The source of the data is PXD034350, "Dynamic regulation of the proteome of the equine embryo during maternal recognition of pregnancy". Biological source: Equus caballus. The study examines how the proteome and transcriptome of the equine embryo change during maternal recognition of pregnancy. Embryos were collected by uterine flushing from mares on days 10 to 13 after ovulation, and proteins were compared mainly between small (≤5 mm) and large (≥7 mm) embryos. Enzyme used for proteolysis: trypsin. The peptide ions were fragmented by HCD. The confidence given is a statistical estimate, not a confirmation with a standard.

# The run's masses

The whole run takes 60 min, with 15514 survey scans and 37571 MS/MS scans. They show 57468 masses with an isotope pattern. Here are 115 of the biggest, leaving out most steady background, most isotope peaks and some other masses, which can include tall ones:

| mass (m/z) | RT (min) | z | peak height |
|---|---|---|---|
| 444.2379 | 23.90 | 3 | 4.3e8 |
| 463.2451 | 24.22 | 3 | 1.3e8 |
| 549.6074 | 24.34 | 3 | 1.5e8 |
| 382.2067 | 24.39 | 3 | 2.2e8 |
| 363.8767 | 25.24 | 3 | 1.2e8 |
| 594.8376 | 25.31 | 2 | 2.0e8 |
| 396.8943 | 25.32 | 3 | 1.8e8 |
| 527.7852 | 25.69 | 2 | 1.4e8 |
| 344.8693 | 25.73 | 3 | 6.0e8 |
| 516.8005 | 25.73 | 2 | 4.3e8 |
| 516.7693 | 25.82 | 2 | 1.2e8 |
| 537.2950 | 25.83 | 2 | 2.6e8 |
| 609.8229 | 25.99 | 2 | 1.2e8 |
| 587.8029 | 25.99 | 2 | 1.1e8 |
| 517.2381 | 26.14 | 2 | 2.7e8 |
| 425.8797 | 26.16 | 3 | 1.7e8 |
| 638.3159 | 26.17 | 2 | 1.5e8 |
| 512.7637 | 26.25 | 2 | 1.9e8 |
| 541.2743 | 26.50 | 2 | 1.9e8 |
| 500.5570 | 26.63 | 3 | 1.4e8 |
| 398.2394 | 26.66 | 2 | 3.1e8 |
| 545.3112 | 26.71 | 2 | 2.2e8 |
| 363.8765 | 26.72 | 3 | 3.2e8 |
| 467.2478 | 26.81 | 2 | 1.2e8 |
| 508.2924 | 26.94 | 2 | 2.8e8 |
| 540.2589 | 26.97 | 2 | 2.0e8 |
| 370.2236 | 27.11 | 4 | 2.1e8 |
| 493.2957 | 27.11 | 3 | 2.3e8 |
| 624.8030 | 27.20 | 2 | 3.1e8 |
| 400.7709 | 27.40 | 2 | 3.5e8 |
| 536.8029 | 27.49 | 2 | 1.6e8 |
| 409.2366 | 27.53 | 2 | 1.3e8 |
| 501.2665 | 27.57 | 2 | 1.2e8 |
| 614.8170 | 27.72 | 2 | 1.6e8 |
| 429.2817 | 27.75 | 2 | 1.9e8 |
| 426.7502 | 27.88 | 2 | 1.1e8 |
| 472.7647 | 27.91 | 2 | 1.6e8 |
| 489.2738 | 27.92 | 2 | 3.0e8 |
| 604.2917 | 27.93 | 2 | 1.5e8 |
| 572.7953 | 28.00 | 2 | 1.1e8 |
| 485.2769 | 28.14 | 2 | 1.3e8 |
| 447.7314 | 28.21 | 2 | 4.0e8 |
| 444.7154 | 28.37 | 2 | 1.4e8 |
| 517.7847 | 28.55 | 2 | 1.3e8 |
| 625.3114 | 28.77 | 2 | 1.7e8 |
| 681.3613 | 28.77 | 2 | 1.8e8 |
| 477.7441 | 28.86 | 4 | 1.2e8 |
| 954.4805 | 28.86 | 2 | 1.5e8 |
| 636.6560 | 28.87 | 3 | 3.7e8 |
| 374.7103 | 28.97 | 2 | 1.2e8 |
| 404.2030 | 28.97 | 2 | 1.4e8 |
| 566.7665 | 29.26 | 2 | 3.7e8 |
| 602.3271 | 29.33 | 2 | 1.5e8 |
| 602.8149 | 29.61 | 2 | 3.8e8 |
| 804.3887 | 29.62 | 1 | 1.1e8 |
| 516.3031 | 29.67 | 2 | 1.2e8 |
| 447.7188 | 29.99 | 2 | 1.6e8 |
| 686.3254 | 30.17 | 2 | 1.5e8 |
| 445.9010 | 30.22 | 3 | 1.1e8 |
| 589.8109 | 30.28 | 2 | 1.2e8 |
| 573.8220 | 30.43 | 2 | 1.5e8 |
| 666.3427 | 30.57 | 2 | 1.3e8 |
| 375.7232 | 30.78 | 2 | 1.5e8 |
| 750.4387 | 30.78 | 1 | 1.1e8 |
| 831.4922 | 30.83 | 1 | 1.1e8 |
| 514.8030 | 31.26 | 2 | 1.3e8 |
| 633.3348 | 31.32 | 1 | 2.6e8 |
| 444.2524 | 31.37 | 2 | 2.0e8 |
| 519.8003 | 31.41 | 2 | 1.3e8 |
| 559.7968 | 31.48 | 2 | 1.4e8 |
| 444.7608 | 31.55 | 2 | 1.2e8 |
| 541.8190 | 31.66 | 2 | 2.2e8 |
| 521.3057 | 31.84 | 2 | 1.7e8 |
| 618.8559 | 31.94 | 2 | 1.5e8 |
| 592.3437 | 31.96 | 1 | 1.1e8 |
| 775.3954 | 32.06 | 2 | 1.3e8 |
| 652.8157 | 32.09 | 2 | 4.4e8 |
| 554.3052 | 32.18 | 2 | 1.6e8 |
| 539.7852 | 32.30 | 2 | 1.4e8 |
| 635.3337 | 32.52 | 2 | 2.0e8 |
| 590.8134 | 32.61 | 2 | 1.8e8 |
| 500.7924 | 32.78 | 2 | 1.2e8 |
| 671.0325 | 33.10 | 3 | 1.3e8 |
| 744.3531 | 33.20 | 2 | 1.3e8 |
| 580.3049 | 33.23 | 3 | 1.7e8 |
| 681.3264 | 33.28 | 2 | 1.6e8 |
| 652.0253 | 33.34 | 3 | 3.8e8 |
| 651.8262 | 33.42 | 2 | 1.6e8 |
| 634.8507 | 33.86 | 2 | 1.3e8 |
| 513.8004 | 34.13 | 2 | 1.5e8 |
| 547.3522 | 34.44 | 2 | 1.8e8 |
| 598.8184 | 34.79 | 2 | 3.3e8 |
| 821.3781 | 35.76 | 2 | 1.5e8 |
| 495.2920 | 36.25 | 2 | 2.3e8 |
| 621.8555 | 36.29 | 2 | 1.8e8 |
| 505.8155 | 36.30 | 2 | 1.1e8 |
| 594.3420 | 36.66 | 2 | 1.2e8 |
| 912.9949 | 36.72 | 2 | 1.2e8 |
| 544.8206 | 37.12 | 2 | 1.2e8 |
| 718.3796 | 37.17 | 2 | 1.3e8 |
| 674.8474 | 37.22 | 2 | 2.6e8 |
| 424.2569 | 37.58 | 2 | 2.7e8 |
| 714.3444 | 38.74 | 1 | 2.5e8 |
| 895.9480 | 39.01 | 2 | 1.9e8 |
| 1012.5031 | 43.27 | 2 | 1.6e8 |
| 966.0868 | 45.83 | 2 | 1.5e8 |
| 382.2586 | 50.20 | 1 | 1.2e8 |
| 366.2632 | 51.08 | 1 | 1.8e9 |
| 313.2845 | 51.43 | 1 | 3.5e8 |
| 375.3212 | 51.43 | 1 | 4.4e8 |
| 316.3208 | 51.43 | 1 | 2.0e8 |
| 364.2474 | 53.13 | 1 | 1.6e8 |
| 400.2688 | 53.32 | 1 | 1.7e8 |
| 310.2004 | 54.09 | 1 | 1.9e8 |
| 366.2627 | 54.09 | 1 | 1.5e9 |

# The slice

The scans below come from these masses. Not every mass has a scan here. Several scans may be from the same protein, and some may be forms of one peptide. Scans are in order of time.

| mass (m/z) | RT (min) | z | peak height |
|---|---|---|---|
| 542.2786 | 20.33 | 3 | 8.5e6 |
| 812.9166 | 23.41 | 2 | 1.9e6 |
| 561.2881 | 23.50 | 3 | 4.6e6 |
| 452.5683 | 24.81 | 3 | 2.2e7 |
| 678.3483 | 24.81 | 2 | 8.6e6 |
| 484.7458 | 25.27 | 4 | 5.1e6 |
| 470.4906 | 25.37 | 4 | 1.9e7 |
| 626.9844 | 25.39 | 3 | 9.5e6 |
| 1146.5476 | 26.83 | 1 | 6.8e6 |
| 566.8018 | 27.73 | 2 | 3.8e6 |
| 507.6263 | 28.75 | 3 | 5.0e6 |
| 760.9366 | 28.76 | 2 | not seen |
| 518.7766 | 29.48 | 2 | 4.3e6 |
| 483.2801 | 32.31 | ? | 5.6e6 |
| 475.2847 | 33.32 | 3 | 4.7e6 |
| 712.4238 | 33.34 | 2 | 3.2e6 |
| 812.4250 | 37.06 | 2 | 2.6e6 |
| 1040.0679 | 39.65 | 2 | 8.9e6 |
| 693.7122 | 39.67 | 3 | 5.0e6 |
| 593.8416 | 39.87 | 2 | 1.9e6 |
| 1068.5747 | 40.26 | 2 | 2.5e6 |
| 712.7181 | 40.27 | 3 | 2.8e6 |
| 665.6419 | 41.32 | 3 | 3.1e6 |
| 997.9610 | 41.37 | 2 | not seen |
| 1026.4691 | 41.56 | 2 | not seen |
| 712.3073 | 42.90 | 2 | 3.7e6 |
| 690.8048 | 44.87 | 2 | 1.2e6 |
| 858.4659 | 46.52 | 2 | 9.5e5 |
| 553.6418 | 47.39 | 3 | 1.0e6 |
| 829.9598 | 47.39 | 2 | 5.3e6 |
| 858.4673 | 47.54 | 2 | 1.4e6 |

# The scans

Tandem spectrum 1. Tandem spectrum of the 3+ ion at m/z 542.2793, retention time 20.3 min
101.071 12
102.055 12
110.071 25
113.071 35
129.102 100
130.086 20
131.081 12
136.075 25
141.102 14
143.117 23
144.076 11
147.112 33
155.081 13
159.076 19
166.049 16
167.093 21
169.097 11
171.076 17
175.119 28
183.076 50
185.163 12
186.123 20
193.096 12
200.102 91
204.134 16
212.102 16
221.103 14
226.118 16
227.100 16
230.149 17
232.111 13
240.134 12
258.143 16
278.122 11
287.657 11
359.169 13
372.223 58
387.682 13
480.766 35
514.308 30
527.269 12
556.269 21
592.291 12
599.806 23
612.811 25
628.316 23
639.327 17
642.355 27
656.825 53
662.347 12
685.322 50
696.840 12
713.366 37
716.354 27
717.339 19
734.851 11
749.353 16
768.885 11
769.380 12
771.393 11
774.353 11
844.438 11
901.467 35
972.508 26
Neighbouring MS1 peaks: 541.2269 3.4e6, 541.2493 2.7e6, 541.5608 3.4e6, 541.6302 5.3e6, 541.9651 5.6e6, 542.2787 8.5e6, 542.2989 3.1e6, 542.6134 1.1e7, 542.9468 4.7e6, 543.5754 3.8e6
Shortlist:
- AQLGGPEAGKSEQPGAK [confident]
Source protein: Heat shock protein beta-1 (HSPB1, A0A3Q2GTN6)
Peaks accounted for:
mz,ion
101.071,immonium Q
102.055,immonium E
129.102,y1-H2O
130.086,y1-NH3
147.112,y1
183.076,b2-NH3
200.102,b2
212.102,int GGP
226.118,int PGA
258.143,y3-NH3
372.223,y4
599.806,y12^2
628.316,y13^2
656.825,y14^2
713.366,y15^2
716.354,y7
768.885,y16-NH3^2
769.380,y16-NH3^2 M+1
901.467,y9
972.508,y10

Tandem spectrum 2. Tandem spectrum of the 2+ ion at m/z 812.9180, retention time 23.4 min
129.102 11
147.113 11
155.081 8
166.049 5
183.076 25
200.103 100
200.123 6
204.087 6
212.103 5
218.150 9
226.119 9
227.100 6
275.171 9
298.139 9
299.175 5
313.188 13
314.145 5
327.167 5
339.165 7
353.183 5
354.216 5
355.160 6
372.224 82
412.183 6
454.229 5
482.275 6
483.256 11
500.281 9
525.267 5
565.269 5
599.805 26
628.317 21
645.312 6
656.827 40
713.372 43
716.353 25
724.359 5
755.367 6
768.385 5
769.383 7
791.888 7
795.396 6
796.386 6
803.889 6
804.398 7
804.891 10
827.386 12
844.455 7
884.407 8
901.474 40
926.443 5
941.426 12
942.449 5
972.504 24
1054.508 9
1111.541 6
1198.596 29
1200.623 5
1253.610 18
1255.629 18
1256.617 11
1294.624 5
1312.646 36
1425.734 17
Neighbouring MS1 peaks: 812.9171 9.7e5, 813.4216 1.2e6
The same neutral mass as scan 1, at another charge, but 3 min later. Recurring here: scan 1's y4, y7, y9, y10, y12^2, y13^2, y14^2 and y15^2.
Shortlist:
- AQLGGPEAGKSEQPGAK [confident]
Source protein: Heat shock protein beta-1 (HSPB1, A0A3Q2GTN6)
Peaks accounted for:
mz,ion
129.102,y1-H2O
147.113,y1
155.081,int GP
183.076,b2-NH3
200.103,b2
212.103,int GGP
218.150,y2
226.119,int QP
227.100,int PE
275.171,y3
298.139,int PEA
313.188,b3
353.183,b4-NH3
354.216,y4-H2O
355.160,int EQP
372.224,y4
412.183,int EQPG
483.256,y5-NH3
500.281,y5
599.805,y12^2
628.317,y13^2
656.827,y14^2
713.372,y15^2
716.353,y7
724.359,b8
768.385,y16-H2O^2
804.398,prec-NH3^2
844.455,y8
901.474,y9
972.504,y10
1198.596,y12
1253.610,b13
1255.629,y13
1294.624,y14-H2O
1312.646,y14
1425.734,y15

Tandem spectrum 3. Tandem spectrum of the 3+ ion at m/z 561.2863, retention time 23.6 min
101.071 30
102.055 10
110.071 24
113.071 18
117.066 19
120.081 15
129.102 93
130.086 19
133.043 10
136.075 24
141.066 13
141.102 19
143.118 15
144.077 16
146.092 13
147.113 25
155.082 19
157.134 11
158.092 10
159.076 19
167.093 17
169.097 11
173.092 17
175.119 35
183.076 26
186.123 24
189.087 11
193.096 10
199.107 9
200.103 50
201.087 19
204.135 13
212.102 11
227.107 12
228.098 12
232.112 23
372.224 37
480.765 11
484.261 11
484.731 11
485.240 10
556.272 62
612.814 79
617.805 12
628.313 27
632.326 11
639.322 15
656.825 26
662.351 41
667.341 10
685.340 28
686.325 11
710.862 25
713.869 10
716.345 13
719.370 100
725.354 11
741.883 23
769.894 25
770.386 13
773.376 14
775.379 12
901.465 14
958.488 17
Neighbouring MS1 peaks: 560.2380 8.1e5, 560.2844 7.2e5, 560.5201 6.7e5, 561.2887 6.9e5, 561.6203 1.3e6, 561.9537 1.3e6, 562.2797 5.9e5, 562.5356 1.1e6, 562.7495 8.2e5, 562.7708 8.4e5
Compared with scan 2, this peptide measures about 57.02 Da heavier. Recurring here: that scan's b2, y1 and y4. Moved by the same mass, divided by the ion's charge: that scan's y7 to 773.376, y8 to 901.465, y9 to 958.488, y12^2 to 628.313, y13^2 to 656.825.
Shortlist:
- AQLGGPEAGKSE[+57.0215]QPGAK [likely]
- AQLGGPEAGK[+57.0215]SEQPGAK [unlikely]
The site of the modification is ambiguous.
Source protein: Heat shock protein beta-1 (HSPB1, A0A3Q2GTN6), if the peptide is right
Peaks accounted for, assuming the first:
mz,ion
101.071,immonium Q
102.055,immonium E
129.102,y1-H2O
130.086,y1-NH3
147.113,y1
183.076,b2-NH3
200.103,b2
212.102,int GGP
372.224,y4
628.313,y12^2
656.825,y13^2
685.340,y14^2
741.883,y15^2
773.376,y7
901.465,y8
958.488,y9

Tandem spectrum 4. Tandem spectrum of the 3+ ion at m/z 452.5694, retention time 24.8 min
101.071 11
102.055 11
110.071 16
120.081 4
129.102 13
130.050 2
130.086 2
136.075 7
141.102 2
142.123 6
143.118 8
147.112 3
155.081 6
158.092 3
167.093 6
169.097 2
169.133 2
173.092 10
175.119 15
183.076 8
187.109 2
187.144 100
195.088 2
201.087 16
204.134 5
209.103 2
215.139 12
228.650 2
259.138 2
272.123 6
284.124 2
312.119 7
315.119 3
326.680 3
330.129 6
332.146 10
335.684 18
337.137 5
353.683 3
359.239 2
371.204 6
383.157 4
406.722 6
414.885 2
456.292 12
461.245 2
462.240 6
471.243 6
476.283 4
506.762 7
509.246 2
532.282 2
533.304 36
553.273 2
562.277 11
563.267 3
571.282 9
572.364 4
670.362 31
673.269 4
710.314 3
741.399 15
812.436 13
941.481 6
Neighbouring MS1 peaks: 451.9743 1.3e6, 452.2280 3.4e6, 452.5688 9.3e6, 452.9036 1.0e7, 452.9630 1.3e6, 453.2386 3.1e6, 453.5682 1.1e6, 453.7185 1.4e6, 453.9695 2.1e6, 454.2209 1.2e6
Shortlist:
- TIEAEAAHGTVTR [confident]
Source protein: Isocitrate dehydrogenase [NADP] (IDH2, A0A5F5PUT8)
Peaks accounted for:
mz,ion
102.055,immonium E
110.071,immonium H
158.092,y1-NH3
167.093,int HG-CO
173.092,int EA-CO
175.119,y1
183.076,int EA-H2O
187.144,a2
195.088,int HG
201.087,int EA
209.103,int AH
215.139,b2
259.138,y2-NH3
272.123,int AEA
312.119,int EAE-H2O
326.680,y6-H2O^2
330.129,int EAE
335.684,y6^2
371.204,y7^2
406.722,y8^2
462.240,y9-H2O^2
471.243,y9^2
476.283,y4
506.762,y10^2
533.304,y5
562.277,y11-H2O^2
571.282,y11^2
670.362,y6
741.399,y7
812.436,y8
941.481,y9

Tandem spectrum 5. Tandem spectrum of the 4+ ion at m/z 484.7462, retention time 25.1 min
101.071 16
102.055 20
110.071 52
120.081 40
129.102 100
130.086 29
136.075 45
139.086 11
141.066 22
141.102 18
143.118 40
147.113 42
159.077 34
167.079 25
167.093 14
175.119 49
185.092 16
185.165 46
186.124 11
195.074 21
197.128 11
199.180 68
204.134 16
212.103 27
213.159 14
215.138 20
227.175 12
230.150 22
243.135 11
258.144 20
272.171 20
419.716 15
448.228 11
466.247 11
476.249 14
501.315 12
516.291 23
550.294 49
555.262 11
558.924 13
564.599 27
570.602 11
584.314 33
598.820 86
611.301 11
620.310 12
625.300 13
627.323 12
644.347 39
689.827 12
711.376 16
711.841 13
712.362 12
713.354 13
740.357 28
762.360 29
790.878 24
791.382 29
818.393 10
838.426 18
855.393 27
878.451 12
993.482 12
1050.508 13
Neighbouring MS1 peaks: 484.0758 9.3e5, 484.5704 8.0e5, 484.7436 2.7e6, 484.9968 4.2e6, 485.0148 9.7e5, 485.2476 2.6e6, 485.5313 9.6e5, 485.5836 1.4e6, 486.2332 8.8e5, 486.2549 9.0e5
Shortlist:
- LLETTD[+57.0215]RPDGHQNNLR [possible]
- LLETTDRPDGH[+57.0215]QNNLR [unlikely]
- LLETTDRPD[+57.0215]GHQNNLR [unlikely]
The site of the modification is ambiguous.
Source protein: Importin subunit beta-1 (KPNB1, A0A9L0RDY1), if the peptide is right
Peaks accounted for, assuming the first:
mz,ion
101.071,immonium Q
102.055,immonium E
110.071,immonium H
175.119,y1
199.180,a2
227.175,b2
419.716,y7^2
516.291,y4
570.602,y14^3
627.323,y5-NH3
644.347,y5
689.827,y11^2
740.357,y12^2
790.878,y13^2
791.382,y13^2 M+1
838.426,y7
855.393,y14^2
1050.508,y9

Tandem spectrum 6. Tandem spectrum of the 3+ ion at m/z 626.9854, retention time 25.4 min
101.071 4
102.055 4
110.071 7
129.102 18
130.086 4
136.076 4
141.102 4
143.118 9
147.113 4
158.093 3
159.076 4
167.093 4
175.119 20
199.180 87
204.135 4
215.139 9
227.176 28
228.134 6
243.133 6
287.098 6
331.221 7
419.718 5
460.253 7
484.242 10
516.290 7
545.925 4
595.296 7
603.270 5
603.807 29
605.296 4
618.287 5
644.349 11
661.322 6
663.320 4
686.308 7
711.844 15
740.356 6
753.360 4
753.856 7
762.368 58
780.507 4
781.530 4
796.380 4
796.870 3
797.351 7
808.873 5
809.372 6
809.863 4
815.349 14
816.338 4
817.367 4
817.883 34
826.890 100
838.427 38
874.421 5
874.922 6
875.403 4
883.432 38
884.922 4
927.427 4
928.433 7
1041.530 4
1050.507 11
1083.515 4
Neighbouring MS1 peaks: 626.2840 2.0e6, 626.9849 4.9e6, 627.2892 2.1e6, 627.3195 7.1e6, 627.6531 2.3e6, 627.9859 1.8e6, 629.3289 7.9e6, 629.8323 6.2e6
Shortlist:
- LLETTDRPDGHQNNLR [confident]
Source protein: Importin subunit beta-1 (KPNB1, A0A9L0RDY1)
Peaks accounted for:
mz,ion
101.071,immonium Q
102.055,immonium E
110.071,immonium H
158.093,y1-NH3
175.119,y1
199.180,a2
215.139,int LE-CO
227.176,b2
228.134,int NL
243.133,int LE
419.718,y7^2
516.290,y4
595.296,y10-NH3^2
603.807,y10^2
644.349,y5
661.322,y11^2
711.844,y12^2
753.360,y13-H2O^2
753.856,y13-NH3^2
762.368,y13^2
796.380,b14^2
817.883,y14-H2O^2
826.890,y14^2
838.427,y7
874.421,y15-H2O^2
874.922,y15-NH3^2
883.432,y15^2
1041.530,b9
1050.507,y9

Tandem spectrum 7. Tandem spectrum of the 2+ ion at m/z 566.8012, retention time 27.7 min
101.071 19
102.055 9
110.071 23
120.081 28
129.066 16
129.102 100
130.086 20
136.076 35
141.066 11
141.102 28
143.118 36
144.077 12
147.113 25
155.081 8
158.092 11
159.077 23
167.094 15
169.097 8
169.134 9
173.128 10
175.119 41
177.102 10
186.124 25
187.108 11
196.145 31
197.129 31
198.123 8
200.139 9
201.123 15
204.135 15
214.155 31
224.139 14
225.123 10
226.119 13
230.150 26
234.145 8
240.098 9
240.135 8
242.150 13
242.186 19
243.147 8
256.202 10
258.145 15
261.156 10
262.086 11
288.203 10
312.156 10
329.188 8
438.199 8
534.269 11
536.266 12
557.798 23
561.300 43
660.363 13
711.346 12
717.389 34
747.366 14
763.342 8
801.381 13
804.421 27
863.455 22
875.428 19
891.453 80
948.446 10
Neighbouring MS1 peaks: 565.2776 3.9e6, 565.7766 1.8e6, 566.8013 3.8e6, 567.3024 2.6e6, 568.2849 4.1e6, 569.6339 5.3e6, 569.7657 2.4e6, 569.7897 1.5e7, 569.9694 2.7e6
Shortlist:
- QLSSGVSE[+57.0215]IR [likely]
Source protein: Heat shock protein beta-1 (HSPB1, A0A3Q2GTN6), if the peptide is right
Peaks accounted for:
mz,ion
101.071,a1
158.092,y1-NH3
175.119,y1
214.155,a2
224.139,b2-H2O
225.123,b2-NH3
242.150,b2
288.203,y2
312.156,b3-NH3
557.798,prec-H2O^2
561.300,y4
660.363,y5
717.389,y6
804.421,y7
891.453,y8

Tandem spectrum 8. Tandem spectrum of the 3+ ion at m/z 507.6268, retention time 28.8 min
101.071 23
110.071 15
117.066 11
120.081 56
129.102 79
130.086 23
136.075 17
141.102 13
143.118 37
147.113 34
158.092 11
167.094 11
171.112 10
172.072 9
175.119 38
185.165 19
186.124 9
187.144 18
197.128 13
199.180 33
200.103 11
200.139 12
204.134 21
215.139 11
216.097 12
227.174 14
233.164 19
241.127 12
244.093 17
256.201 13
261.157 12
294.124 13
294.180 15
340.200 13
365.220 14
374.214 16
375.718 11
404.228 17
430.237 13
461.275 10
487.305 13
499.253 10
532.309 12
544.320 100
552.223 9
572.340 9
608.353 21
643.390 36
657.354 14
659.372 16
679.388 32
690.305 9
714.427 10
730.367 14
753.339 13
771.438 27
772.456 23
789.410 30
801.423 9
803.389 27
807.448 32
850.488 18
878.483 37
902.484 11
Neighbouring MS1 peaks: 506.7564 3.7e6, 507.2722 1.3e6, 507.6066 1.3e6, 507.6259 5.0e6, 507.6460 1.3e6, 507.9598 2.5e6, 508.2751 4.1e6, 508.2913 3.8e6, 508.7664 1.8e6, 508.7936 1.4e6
Shortlist: unassigned

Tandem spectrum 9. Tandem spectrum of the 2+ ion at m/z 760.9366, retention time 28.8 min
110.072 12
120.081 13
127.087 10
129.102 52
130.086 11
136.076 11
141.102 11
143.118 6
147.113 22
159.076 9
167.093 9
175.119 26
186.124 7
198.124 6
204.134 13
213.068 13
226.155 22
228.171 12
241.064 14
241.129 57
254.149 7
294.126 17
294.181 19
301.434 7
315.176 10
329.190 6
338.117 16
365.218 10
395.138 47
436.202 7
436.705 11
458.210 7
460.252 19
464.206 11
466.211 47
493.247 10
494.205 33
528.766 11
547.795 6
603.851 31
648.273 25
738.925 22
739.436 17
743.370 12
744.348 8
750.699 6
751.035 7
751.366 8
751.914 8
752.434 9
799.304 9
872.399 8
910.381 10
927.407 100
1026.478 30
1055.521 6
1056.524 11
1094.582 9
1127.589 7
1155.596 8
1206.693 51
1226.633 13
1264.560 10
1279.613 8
Shortlist: no peptide assigned

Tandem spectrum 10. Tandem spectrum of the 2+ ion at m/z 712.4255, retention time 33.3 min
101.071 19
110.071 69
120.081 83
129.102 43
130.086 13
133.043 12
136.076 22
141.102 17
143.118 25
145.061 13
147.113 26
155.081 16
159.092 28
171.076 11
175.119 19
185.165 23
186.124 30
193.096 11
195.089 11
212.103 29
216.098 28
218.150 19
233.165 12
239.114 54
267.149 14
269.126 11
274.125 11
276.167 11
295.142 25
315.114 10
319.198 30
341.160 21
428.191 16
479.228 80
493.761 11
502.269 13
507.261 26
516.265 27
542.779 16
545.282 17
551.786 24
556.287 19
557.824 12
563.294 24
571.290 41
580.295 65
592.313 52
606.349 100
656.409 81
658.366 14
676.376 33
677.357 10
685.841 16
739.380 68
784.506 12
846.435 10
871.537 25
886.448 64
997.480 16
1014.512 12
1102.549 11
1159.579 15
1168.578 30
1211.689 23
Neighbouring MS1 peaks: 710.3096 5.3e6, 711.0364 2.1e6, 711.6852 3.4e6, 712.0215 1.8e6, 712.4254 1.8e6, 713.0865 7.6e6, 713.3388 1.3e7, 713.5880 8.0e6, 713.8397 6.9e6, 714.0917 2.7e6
Shortlist:
- LVPGWSKPITIGR [confident]
Source protein: Isocitrate dehydrogenase [NADP] (IDH2, A0A5F5PUT8)
Peaks accounted for:
mz,ion
159.092,immonium W
175.119,y1
185.165,a2
557.824,y10^2
606.349,y11^2
656.409,y6
784.506,y7
871.537,y8
1211.689,y11

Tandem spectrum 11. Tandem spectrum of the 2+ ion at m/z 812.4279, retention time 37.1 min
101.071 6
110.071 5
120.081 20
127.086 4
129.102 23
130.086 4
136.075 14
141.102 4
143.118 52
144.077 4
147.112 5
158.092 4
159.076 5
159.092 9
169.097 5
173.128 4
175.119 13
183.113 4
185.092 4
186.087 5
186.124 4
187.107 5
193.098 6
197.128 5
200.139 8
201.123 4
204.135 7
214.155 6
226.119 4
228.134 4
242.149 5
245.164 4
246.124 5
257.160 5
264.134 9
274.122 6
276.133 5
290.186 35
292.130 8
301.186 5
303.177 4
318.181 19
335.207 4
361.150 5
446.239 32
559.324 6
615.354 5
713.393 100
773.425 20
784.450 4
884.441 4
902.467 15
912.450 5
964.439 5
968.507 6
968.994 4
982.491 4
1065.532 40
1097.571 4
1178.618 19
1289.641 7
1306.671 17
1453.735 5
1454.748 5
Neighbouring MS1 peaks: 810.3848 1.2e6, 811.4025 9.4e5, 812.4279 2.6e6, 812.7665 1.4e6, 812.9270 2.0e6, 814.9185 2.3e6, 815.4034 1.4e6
Shortlist:
- [+57.0215]-IFQIYEGTAQIQR [probable]
Source protein: Medium-chain specific acyl-CoA dehydrogenase, mitochondrial (ACADM, A0A3Q2HVF7)
Peaks accounted for:
mz,ion
101.071,immonium Q
120.081,immonium F
136.075,immonium Y
143.118,a1
158.092,y1-NH3
159.076,int GT
175.119,y1
214.155,int QI-CO
242.149,int QI
276.133,int FQ
290.186,a2
303.177,y2
318.181,b2
446.239,b3
559.324,b4
615.354,y5
773.425,y7
902.467,y8
1065.532,y9
1178.618,y10
1289.641,y11-NH3
1306.671,y11
1453.735,y12
1454.748,y12 M+1

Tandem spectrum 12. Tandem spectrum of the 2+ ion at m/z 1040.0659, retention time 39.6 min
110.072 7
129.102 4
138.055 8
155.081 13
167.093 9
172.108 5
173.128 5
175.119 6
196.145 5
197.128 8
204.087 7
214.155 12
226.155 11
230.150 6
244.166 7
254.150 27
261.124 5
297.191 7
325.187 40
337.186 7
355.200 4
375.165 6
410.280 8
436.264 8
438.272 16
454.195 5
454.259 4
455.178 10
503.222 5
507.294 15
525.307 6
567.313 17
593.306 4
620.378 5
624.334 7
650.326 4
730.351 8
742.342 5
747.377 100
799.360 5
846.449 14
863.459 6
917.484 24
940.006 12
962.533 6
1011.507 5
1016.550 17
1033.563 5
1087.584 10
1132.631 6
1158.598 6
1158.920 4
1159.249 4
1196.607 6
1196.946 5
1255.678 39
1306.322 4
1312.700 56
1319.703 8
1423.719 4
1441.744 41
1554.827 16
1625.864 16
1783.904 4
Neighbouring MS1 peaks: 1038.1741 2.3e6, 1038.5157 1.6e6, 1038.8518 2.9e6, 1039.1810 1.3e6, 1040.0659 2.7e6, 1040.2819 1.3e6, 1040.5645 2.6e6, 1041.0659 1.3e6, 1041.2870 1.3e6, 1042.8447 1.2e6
Shortlist:
- SLPGVAIEGPAAVAVPGPAYSR [confident]
Source protein: Heat shock protein beta-1 (HSPB1, A0A3Q2GTN6)
Peaks accounted for:
mz,ion
155.081,int PG
173.128,a2
175.119,y1
197.128,int VP
254.150,int PGV
325.187,int PGVA
337.186,b4-H2O
355.200,b4
438.272,int PGVAI
507.294,b6-H2O
525.307,b6
567.313,int PGVAIE
593.306,y5
620.378,b7-H2O
650.326,y6
730.351,y7-NH3
747.377,y7
846.449,y8
917.484,y9
940.006,y20^2
1016.550,y10
1087.584,y11
1255.678,y13
1312.700,y14
1423.719,y15-H2O
1441.744,y15
1554.827,y16
1625.864,y17

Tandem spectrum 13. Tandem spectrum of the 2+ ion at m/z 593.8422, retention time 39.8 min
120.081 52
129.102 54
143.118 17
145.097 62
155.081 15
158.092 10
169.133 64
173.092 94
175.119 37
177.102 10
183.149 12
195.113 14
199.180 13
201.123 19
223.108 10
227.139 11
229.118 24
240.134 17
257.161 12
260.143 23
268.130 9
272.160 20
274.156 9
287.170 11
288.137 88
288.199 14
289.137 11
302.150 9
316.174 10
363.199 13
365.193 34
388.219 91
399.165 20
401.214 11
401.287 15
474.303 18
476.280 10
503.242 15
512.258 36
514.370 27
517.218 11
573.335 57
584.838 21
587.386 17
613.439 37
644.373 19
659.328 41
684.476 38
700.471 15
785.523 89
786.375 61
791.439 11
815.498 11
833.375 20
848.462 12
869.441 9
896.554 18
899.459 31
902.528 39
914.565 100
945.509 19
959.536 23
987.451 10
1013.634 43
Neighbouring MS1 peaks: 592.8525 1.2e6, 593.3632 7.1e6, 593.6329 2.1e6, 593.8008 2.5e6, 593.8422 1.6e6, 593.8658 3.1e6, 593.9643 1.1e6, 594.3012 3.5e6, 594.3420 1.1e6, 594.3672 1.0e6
Shortlist: unidentified
Seems to contain ions of: TAVETAVLLLR/2 at m/z 593.36, with b2 173.092, y1 175.119, b3 272.160, y3 401.287, y4 514.370, y5 613.439, y6 684.476, y7 785.523, y8 914.565, y9 1013.634

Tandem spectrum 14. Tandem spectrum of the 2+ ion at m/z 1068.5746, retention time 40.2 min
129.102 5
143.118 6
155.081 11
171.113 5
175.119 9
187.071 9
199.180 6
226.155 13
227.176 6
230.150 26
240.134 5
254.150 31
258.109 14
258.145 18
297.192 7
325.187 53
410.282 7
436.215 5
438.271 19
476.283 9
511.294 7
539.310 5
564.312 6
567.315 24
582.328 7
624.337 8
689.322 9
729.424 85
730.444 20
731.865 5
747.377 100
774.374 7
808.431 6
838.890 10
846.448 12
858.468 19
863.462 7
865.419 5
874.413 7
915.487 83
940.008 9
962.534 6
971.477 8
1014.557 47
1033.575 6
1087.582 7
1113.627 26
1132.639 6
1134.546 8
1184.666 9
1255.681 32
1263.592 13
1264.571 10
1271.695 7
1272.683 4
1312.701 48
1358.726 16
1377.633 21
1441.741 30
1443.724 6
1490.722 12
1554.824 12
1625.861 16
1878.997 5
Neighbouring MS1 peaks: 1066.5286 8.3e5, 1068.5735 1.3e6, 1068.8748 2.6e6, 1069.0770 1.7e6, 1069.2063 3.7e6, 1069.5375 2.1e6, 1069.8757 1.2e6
Shortlist:
- [+57.0215]-SLPGVAIEGPAAVAVPGPAYSR [unlikely]
Source protein: Heat shock protein beta-1 (HSPB1, A0A3Q2GTN6), if the peptide is right
Peaks accounted for:
mz,ion
175.119,y1
230.150,a2
240.134,b2-H2O
254.150,int PGV
258.145,b2
325.187,int PGVA
438.271,int PGVAI
511.294,b5
564.312,b6-H2O
567.315,int PGVAIE
582.328,b6
747.377,y7
846.448,y8
863.462,b9-H2O
940.008,y20^2
1087.582,y11
1255.681,y13
1272.683,b14-H2O
1312.701,y14
1441.741,y15
1554.824,y16
1625.861,y17
1878.997,y20

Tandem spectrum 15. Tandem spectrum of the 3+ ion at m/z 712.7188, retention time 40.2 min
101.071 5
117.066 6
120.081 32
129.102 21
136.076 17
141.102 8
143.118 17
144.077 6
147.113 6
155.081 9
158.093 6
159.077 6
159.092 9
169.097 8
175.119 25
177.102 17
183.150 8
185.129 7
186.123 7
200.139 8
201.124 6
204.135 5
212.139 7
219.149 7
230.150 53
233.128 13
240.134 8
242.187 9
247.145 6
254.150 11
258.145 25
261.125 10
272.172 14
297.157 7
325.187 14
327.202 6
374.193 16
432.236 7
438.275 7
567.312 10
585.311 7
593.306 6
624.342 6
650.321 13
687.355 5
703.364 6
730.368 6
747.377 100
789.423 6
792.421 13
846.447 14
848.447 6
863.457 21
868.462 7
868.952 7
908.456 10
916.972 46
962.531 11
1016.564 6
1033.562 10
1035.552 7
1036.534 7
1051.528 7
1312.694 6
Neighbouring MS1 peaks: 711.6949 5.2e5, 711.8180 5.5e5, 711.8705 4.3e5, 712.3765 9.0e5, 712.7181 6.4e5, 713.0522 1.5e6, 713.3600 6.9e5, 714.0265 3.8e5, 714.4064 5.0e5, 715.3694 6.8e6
Shortlist:
- [+57.0215]-SLPGVAIEGPAAVAVPGPAYSR [unlikely]
Source protein: Heat shock protein beta-1 (HSPB1, A0A3Q2GTN6), if the peptide is right
Peaks accounted for:
mz,ion
117.066,a1
136.076,immonium Y
141.102,int PA-CO
155.081,int PG
158.093,y1-NH3
169.097,int PA
175.119,y1
185.129,int AI
230.150,a2
240.134,b2-H2O
254.150,int PGV
258.145,b2
297.157,y5^2
325.187,int PGVA
327.202,a3
374.193,y7^2
438.275,int PGVAI
567.312,int PGVAIE
593.306,y5
650.321,y6
747.377,y7
846.447,y8
863.457,b9-H2O
1016.564,y10
1312.694,y14

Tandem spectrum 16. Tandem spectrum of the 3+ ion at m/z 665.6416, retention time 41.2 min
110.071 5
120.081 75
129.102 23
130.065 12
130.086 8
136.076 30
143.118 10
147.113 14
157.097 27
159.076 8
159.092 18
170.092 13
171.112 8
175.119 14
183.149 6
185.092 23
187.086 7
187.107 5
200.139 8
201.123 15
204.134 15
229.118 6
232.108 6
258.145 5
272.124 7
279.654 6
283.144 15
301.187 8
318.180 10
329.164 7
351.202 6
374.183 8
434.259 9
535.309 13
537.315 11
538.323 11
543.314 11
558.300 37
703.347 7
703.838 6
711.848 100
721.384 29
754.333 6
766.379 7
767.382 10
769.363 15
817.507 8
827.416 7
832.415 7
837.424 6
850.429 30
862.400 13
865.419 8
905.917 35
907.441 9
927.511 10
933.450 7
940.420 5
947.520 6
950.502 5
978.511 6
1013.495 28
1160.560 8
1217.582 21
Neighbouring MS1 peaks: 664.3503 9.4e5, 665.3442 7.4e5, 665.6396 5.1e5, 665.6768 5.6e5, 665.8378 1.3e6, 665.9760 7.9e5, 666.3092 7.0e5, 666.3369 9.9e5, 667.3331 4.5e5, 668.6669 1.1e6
Shortlist:
- SPSWDPFRDWYPAQSR [probable]
Source protein: Heat shock protein beta-1 (HSPB1, A0A3Q2GTN6)
Peaks accounted for:
mz,ion
120.081,immonium F
136.076,immonium Y
157.097,a2
159.092,immonium W
175.119,y1
185.092,b2
272.124,b3
279.654,y5^2
558.300,y5
703.347,y6-H2O
711.848,y11^2
769.363,y12^2
862.400,y13^2
905.917,y14^2
907.441,y7
1160.560,y9-H2O
Probably co-isolated: LGFYEWTSSLK/2 at m/z 665.84, with y1 147.113, b2 171.112, b3 318.180, y4 434.259, y5 535.309, y6 721.384, y7 850.429, y8 1013.495, y10 1217.582

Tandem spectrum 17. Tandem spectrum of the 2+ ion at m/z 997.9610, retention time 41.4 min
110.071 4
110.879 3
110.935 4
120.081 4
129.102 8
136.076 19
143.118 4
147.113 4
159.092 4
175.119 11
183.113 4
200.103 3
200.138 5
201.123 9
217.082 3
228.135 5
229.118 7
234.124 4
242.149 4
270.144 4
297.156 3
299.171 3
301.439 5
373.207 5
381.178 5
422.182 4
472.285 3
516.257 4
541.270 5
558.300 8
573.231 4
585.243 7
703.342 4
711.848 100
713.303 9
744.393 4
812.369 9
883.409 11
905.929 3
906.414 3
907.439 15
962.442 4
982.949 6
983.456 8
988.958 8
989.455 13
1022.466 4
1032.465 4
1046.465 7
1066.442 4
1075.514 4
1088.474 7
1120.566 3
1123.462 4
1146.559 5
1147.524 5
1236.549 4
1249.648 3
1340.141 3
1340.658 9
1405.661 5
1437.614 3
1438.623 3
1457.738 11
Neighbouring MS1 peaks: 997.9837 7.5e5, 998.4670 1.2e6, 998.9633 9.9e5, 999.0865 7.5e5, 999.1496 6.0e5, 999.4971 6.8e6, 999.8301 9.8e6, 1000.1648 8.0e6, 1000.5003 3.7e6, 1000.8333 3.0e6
Same neutral mass as scan 16, at another charge and at about the same time. The peaks in common include scan 16's y1, y5, y7, y11^2 and y14^2.
Shortlist:
- SPSWDPFRDWYPAQSR [probable]
Source protein: Heat shock protein beta-1 (HSPB1, A0A3Q2GTN6)
Peaks accounted for:
mz,ion
120.081,immonium F
136.076,immonium Y
159.092,immonium W
175.119,y1
200.103,int AQ
297.156,int PAQ
516.257,int DPFR
541.270,y5-NH3
558.300,y5
573.231,b5
703.342,y6-H2O
711.848,y11^2
905.929,y14^2
907.439,y7
988.958,prec-H2O^2
989.455,prec-NH3^2
1022.466,y8
1088.474,b9
1405.661,y11-NH3
1437.614,b11
1438.623,b11 M+1

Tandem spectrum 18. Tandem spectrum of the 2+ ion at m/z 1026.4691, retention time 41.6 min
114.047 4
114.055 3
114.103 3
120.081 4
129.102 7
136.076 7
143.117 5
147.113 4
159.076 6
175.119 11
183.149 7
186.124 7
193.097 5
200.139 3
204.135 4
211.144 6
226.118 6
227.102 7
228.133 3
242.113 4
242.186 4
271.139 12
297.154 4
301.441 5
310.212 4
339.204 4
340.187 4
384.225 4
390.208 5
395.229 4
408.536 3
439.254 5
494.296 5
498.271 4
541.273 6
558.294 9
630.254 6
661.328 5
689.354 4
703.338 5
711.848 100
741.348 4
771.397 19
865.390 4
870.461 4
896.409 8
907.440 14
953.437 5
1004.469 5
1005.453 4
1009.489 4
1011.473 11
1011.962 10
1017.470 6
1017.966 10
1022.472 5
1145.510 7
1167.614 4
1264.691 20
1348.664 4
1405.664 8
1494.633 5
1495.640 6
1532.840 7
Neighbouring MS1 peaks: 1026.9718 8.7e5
Shortlist:
- [+57.0215]-SPSWDPFRDWYPAQSR [possible]
Source protein: Heat shock protein beta-1 (HSPB1, A0A3Q2GTN6), if the peptide is right
Peaks accounted for:
mz,ion
120.081,immonium F
136.076,immonium Y
175.119,y1
242.113,b2
297.154,int PAQ
390.208,y3
541.273,y5-NH3
558.294,y5
630.254,b5
703.338,y11-NH3^2
711.848,y11^2
907.440,y7
1004.469,y8-H2O
1005.453,y8-NH3
1017.470,prec-H2O^2
1017.966,prec-NH3^2
1022.472,y8
1145.510,b9
1405.664,y11-NH3
1494.633,b11
1495.640,b11 M+1

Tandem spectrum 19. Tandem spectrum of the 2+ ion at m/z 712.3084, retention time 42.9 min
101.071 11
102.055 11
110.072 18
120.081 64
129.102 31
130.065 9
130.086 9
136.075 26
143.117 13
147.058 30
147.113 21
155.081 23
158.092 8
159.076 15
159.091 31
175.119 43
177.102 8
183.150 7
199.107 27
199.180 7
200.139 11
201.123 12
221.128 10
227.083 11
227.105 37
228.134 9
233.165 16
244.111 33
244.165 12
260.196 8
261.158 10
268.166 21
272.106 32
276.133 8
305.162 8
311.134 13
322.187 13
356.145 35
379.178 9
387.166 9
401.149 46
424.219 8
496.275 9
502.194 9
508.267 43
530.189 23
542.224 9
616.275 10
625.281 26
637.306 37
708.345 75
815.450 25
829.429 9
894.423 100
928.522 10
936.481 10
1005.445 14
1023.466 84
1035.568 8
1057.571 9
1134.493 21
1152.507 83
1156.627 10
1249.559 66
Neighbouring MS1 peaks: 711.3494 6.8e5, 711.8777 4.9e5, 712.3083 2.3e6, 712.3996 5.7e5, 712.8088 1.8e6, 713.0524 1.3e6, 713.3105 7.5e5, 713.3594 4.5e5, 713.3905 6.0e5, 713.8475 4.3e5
Shortlist:
- [+43.0058]-MPEEWAEWFR [probable]
Source protein: Heat shock protein beta-1 (HSPB1, A0A3Q2GTN6)
Peaks accounted for:
mz,ion
102.055,immonium E
120.081,immonium F
147.058,a1
158.092,y1-NH3
159.091,immonium W
175.119,y1
244.111,a2
272.106,b2
305.162,y2-NH3
322.187,y2
356.145,int PEE
387.166,int EWA
401.149,b3
502.194,a4
508.267,y3
530.189,b4
542.224,int PEEW
616.275,y9-H2O^2
625.281,y9^2
637.306,y4
708.345,y5
894.423,y6
1023.466,y7
1134.493,y8-H2O
1152.507,y8
1249.559,y9

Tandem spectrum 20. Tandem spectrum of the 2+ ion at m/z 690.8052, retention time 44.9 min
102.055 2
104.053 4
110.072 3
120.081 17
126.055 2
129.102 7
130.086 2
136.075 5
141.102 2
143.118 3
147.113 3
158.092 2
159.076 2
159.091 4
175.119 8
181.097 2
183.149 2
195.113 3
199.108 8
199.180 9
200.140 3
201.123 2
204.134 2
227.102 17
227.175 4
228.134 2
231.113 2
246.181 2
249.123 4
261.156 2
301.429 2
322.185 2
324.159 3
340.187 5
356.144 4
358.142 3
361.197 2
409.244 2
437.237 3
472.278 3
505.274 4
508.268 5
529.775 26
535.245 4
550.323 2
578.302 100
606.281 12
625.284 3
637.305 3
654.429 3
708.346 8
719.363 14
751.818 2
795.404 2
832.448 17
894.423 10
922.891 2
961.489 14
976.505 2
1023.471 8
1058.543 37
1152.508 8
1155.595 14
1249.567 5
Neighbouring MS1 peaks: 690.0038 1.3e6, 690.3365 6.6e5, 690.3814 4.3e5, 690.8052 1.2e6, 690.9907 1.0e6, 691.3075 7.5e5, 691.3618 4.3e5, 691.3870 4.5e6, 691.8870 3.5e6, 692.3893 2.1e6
Relative to scan 19, the neutral mass is about 43.01 Da lighter. Recurring here: scan 19's y3, y4, y5, y6, y7, y8, y9 and y9^2. Moved by the same mass: that scan's b3 to 358.142.
Shortlist:
- MPEEWAEWFR [confident]
Source protein: Heat shock protein beta-1 (HSPB1, A0A3Q2GTN6)
Peaks accounted for:
mz,ion
102.055,immonium E
104.053,immonium M
120.081,immonium F
158.092,y1-NH3
159.091,immonium W
175.119,y1
322.185,y2
358.142,b3
508.268,y3
625.284,y9^2
637.305,y4
708.346,y5
894.423,y6
1023.471,y7
1152.508,y8
1249.567,y9

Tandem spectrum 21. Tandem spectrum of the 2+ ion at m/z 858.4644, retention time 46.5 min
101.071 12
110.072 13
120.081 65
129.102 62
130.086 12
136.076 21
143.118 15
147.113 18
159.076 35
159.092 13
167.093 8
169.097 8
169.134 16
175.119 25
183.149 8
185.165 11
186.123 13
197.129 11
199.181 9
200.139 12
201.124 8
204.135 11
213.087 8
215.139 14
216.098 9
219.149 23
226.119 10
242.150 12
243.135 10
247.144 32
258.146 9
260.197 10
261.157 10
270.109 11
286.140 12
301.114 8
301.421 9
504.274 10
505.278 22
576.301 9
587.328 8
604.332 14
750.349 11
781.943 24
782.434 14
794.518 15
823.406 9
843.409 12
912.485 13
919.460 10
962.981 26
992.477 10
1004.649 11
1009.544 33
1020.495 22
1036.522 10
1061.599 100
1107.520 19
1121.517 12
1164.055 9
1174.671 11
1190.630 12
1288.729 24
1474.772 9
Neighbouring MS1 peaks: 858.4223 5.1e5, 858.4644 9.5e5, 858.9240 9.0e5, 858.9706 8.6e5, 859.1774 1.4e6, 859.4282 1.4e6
Shortlist:
- AAVE[+57.0215]NLPTFLVELSR [possible]
Source protein: Importin subunit beta-1 (KPNB1, A0A9L0RDY1), if the peptide is right
Peaks accounted for:
mz,ion
120.081,immonium F
175.119,y1
242.150,b3
504.274,y4
1061.599,y9
1174.671,y10
1288.729,y11
1474.772,y12

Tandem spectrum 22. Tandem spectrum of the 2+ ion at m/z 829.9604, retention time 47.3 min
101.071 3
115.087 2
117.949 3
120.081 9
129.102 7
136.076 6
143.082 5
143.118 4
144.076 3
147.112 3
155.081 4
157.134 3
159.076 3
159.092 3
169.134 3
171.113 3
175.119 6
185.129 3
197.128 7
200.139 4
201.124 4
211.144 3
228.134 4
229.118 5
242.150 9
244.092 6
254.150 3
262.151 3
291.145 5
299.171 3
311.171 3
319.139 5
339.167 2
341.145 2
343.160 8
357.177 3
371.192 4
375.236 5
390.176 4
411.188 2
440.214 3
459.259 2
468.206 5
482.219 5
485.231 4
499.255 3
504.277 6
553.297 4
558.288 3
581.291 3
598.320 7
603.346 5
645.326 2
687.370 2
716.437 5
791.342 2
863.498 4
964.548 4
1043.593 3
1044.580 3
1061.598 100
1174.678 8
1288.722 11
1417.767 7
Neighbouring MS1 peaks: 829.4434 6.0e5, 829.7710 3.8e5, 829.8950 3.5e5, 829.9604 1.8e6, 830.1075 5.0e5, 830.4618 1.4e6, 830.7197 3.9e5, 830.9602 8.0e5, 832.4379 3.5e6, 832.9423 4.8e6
Shortlist:
- AAVENLPTFLVELSR [confident]
Source protein: Importin subunit beta-1 (KPNB1, A0A9L0RDY1)
Peaks accounted for:
mz,ion
115.087,a2
120.081,immonium F
143.082,b2
143.118,int AV-CO
171.113,int AV
175.119,y1
200.139,int NL-CO
201.124,int LS
211.144,int LP
228.134,int NL
229.118,int VE
242.150,b3
244.092,int EN
262.151,y2
339.167,int ENL-H2O
343.160,int VEN
357.177,int ENL
371.192,b4
375.236,y3
459.259,int LPTF
468.206,b5-NH3
485.231,b5
504.277,y4
581.291,b6-NH3
598.320,b6
603.346,y5
687.370,int PTFLVE
863.498,y7
964.548,y8
1043.593,y9-H2O
1044.580,y9-NH3
1061.598,y9
1174.678,y10
1288.722,y11
1417.767,y12

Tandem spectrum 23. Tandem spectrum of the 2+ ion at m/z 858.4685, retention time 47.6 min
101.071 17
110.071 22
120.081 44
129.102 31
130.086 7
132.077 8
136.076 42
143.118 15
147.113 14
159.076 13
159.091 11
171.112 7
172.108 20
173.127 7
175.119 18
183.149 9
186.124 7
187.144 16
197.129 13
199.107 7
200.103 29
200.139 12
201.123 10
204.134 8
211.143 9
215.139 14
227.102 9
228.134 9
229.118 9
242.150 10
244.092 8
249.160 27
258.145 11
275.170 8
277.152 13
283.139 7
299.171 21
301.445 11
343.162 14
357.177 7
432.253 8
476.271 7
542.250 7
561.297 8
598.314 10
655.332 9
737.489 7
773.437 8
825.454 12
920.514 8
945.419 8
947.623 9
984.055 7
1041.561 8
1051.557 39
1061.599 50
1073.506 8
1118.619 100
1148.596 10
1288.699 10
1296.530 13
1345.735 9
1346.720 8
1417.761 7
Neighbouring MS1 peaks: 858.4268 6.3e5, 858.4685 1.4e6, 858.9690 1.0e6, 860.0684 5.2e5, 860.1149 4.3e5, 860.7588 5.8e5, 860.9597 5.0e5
Shortlist:
- AAVENLPTFLVE[+57.0215]LSR [unlikely]
- [+57.0215]-AAVENLPTFLVELSR [unlikely]
The site of the modification is ambiguous.
Source protein: Importin subunit beta-1 (KPNB1, A0A9L0RDY1), if the peptide is right
Peaks accounted for, assuming the first:
mz,ion
120.081,immonium F
175.119,y1
242.150,b3
343.162,int VEN
357.177,int ENL
561.297,y4
598.314,b6
773.437,y6
920.514,y7
1118.619,y9
1345.735,y11

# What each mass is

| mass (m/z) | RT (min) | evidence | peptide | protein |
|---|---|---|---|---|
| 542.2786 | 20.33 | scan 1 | AQLGGPEAGKSEQPGAK | HSPB1 |
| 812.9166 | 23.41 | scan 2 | AQLGGPEAGKSEQPGAK | HSPB1 |
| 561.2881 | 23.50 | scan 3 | AQLGGPEAGKSE[+57.0215]QPGAK (uncertain) | HSPB1, if the peptide is right |
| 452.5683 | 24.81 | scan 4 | TIEAEAAHGTVTR | IDH2 |
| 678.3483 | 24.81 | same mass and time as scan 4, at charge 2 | TIEAEAAHGTVTR | IDH2 |
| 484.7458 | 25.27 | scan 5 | LLETTD[+57.0215]RPDGHQNNLR (only a guess) | KPNB1, if the peptide is right |
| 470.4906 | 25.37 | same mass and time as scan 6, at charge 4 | LLETTDRPDGHQNNLR | KPNB1 |
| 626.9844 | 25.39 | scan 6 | LLETTDRPDGHQNNLR | KPNB1 |
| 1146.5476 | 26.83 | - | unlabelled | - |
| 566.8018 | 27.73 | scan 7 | QLSSGVSE[+57.0215]IR (uncertain) | HSPB1, if the peptide is right |
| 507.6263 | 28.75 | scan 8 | unlabelled | - |
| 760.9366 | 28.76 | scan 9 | unlabelled | - |
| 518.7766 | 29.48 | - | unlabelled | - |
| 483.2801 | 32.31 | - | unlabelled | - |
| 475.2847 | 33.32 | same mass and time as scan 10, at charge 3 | LVPGWSKPITIGR | IDH2 |
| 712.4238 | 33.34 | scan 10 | LVPGWSKPITIGR | IDH2 |
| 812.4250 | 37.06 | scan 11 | [+57.0215]-IFQIYEGTAQIQR | ACADM |
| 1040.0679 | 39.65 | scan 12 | SLPGVAIEGPAAVAVPGPAYSR | HSPB1 |
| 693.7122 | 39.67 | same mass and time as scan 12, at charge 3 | SLPGVAIEGPAAVAVPGPAYSR | HSPB1 |
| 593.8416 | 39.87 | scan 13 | unlabelled | - |
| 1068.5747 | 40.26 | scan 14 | [+57.0215]-SLPGVAIEGPAAVAVPGPAYSR (only a guess) | HSPB1, if the peptide is right |
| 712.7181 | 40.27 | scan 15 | [+57.0215]-SLPGVAIEGPAAVAVPGPAYSR (only a guess) | HSPB1, if the peptide is right |
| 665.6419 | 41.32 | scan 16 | SPSWDPFRDWYPAQSR | HSPB1 |
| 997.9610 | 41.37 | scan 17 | SPSWDPFRDWYPAQSR | HSPB1 |
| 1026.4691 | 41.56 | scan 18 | [+57.0215]-SPSWDPFRDWYPAQSR (only a guess) | HSPB1, if the peptide is right |
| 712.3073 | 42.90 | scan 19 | [+43.0058]-MPEEWAEWFR | HSPB1 |
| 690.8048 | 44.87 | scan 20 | MPEEWAEWFR | HSPB1 |
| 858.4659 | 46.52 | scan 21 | AAVE[+57.0215]NLPTFLVELSR (only a guess) | KPNB1, if the peptide is right |
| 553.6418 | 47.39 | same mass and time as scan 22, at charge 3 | AAVENLPTFLVELSR | KPNB1 |
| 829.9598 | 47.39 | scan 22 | AAVENLPTFLVELSR | KPNB1 |
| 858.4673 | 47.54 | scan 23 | AAVENLPTFLVE[+57.0215]LSR (only a guess) | KPNB1, if the peptide is right |

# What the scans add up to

- Scans 1, 2, 12, 16, 17, 19 and 20: 4 peptides of Heat shock protein beta-1 (HSPB1, A0A3Q2GTN6). These scans cover residues 13-28, 39-48, 58-79 and 173-189 of its 189 residues. Scans 3, 7, 14, 15 and 18 may belong here too.
- Scans 4 and 10: 2 peptides of Isocitrate dehydrogenase [NADP] (IDH2, A0A5F5PUT8). These scans cover residues 180-192 and 361-373 of its 472 residues.
- Scans 6 and 22: 2 peptides of Importin subunit beta-1 (KPNB1, A0A9L0RDY1). These scans cover residues 62-76 and 544-559 of its 910 residues. Scans 5, 21 and 23 may belong here too.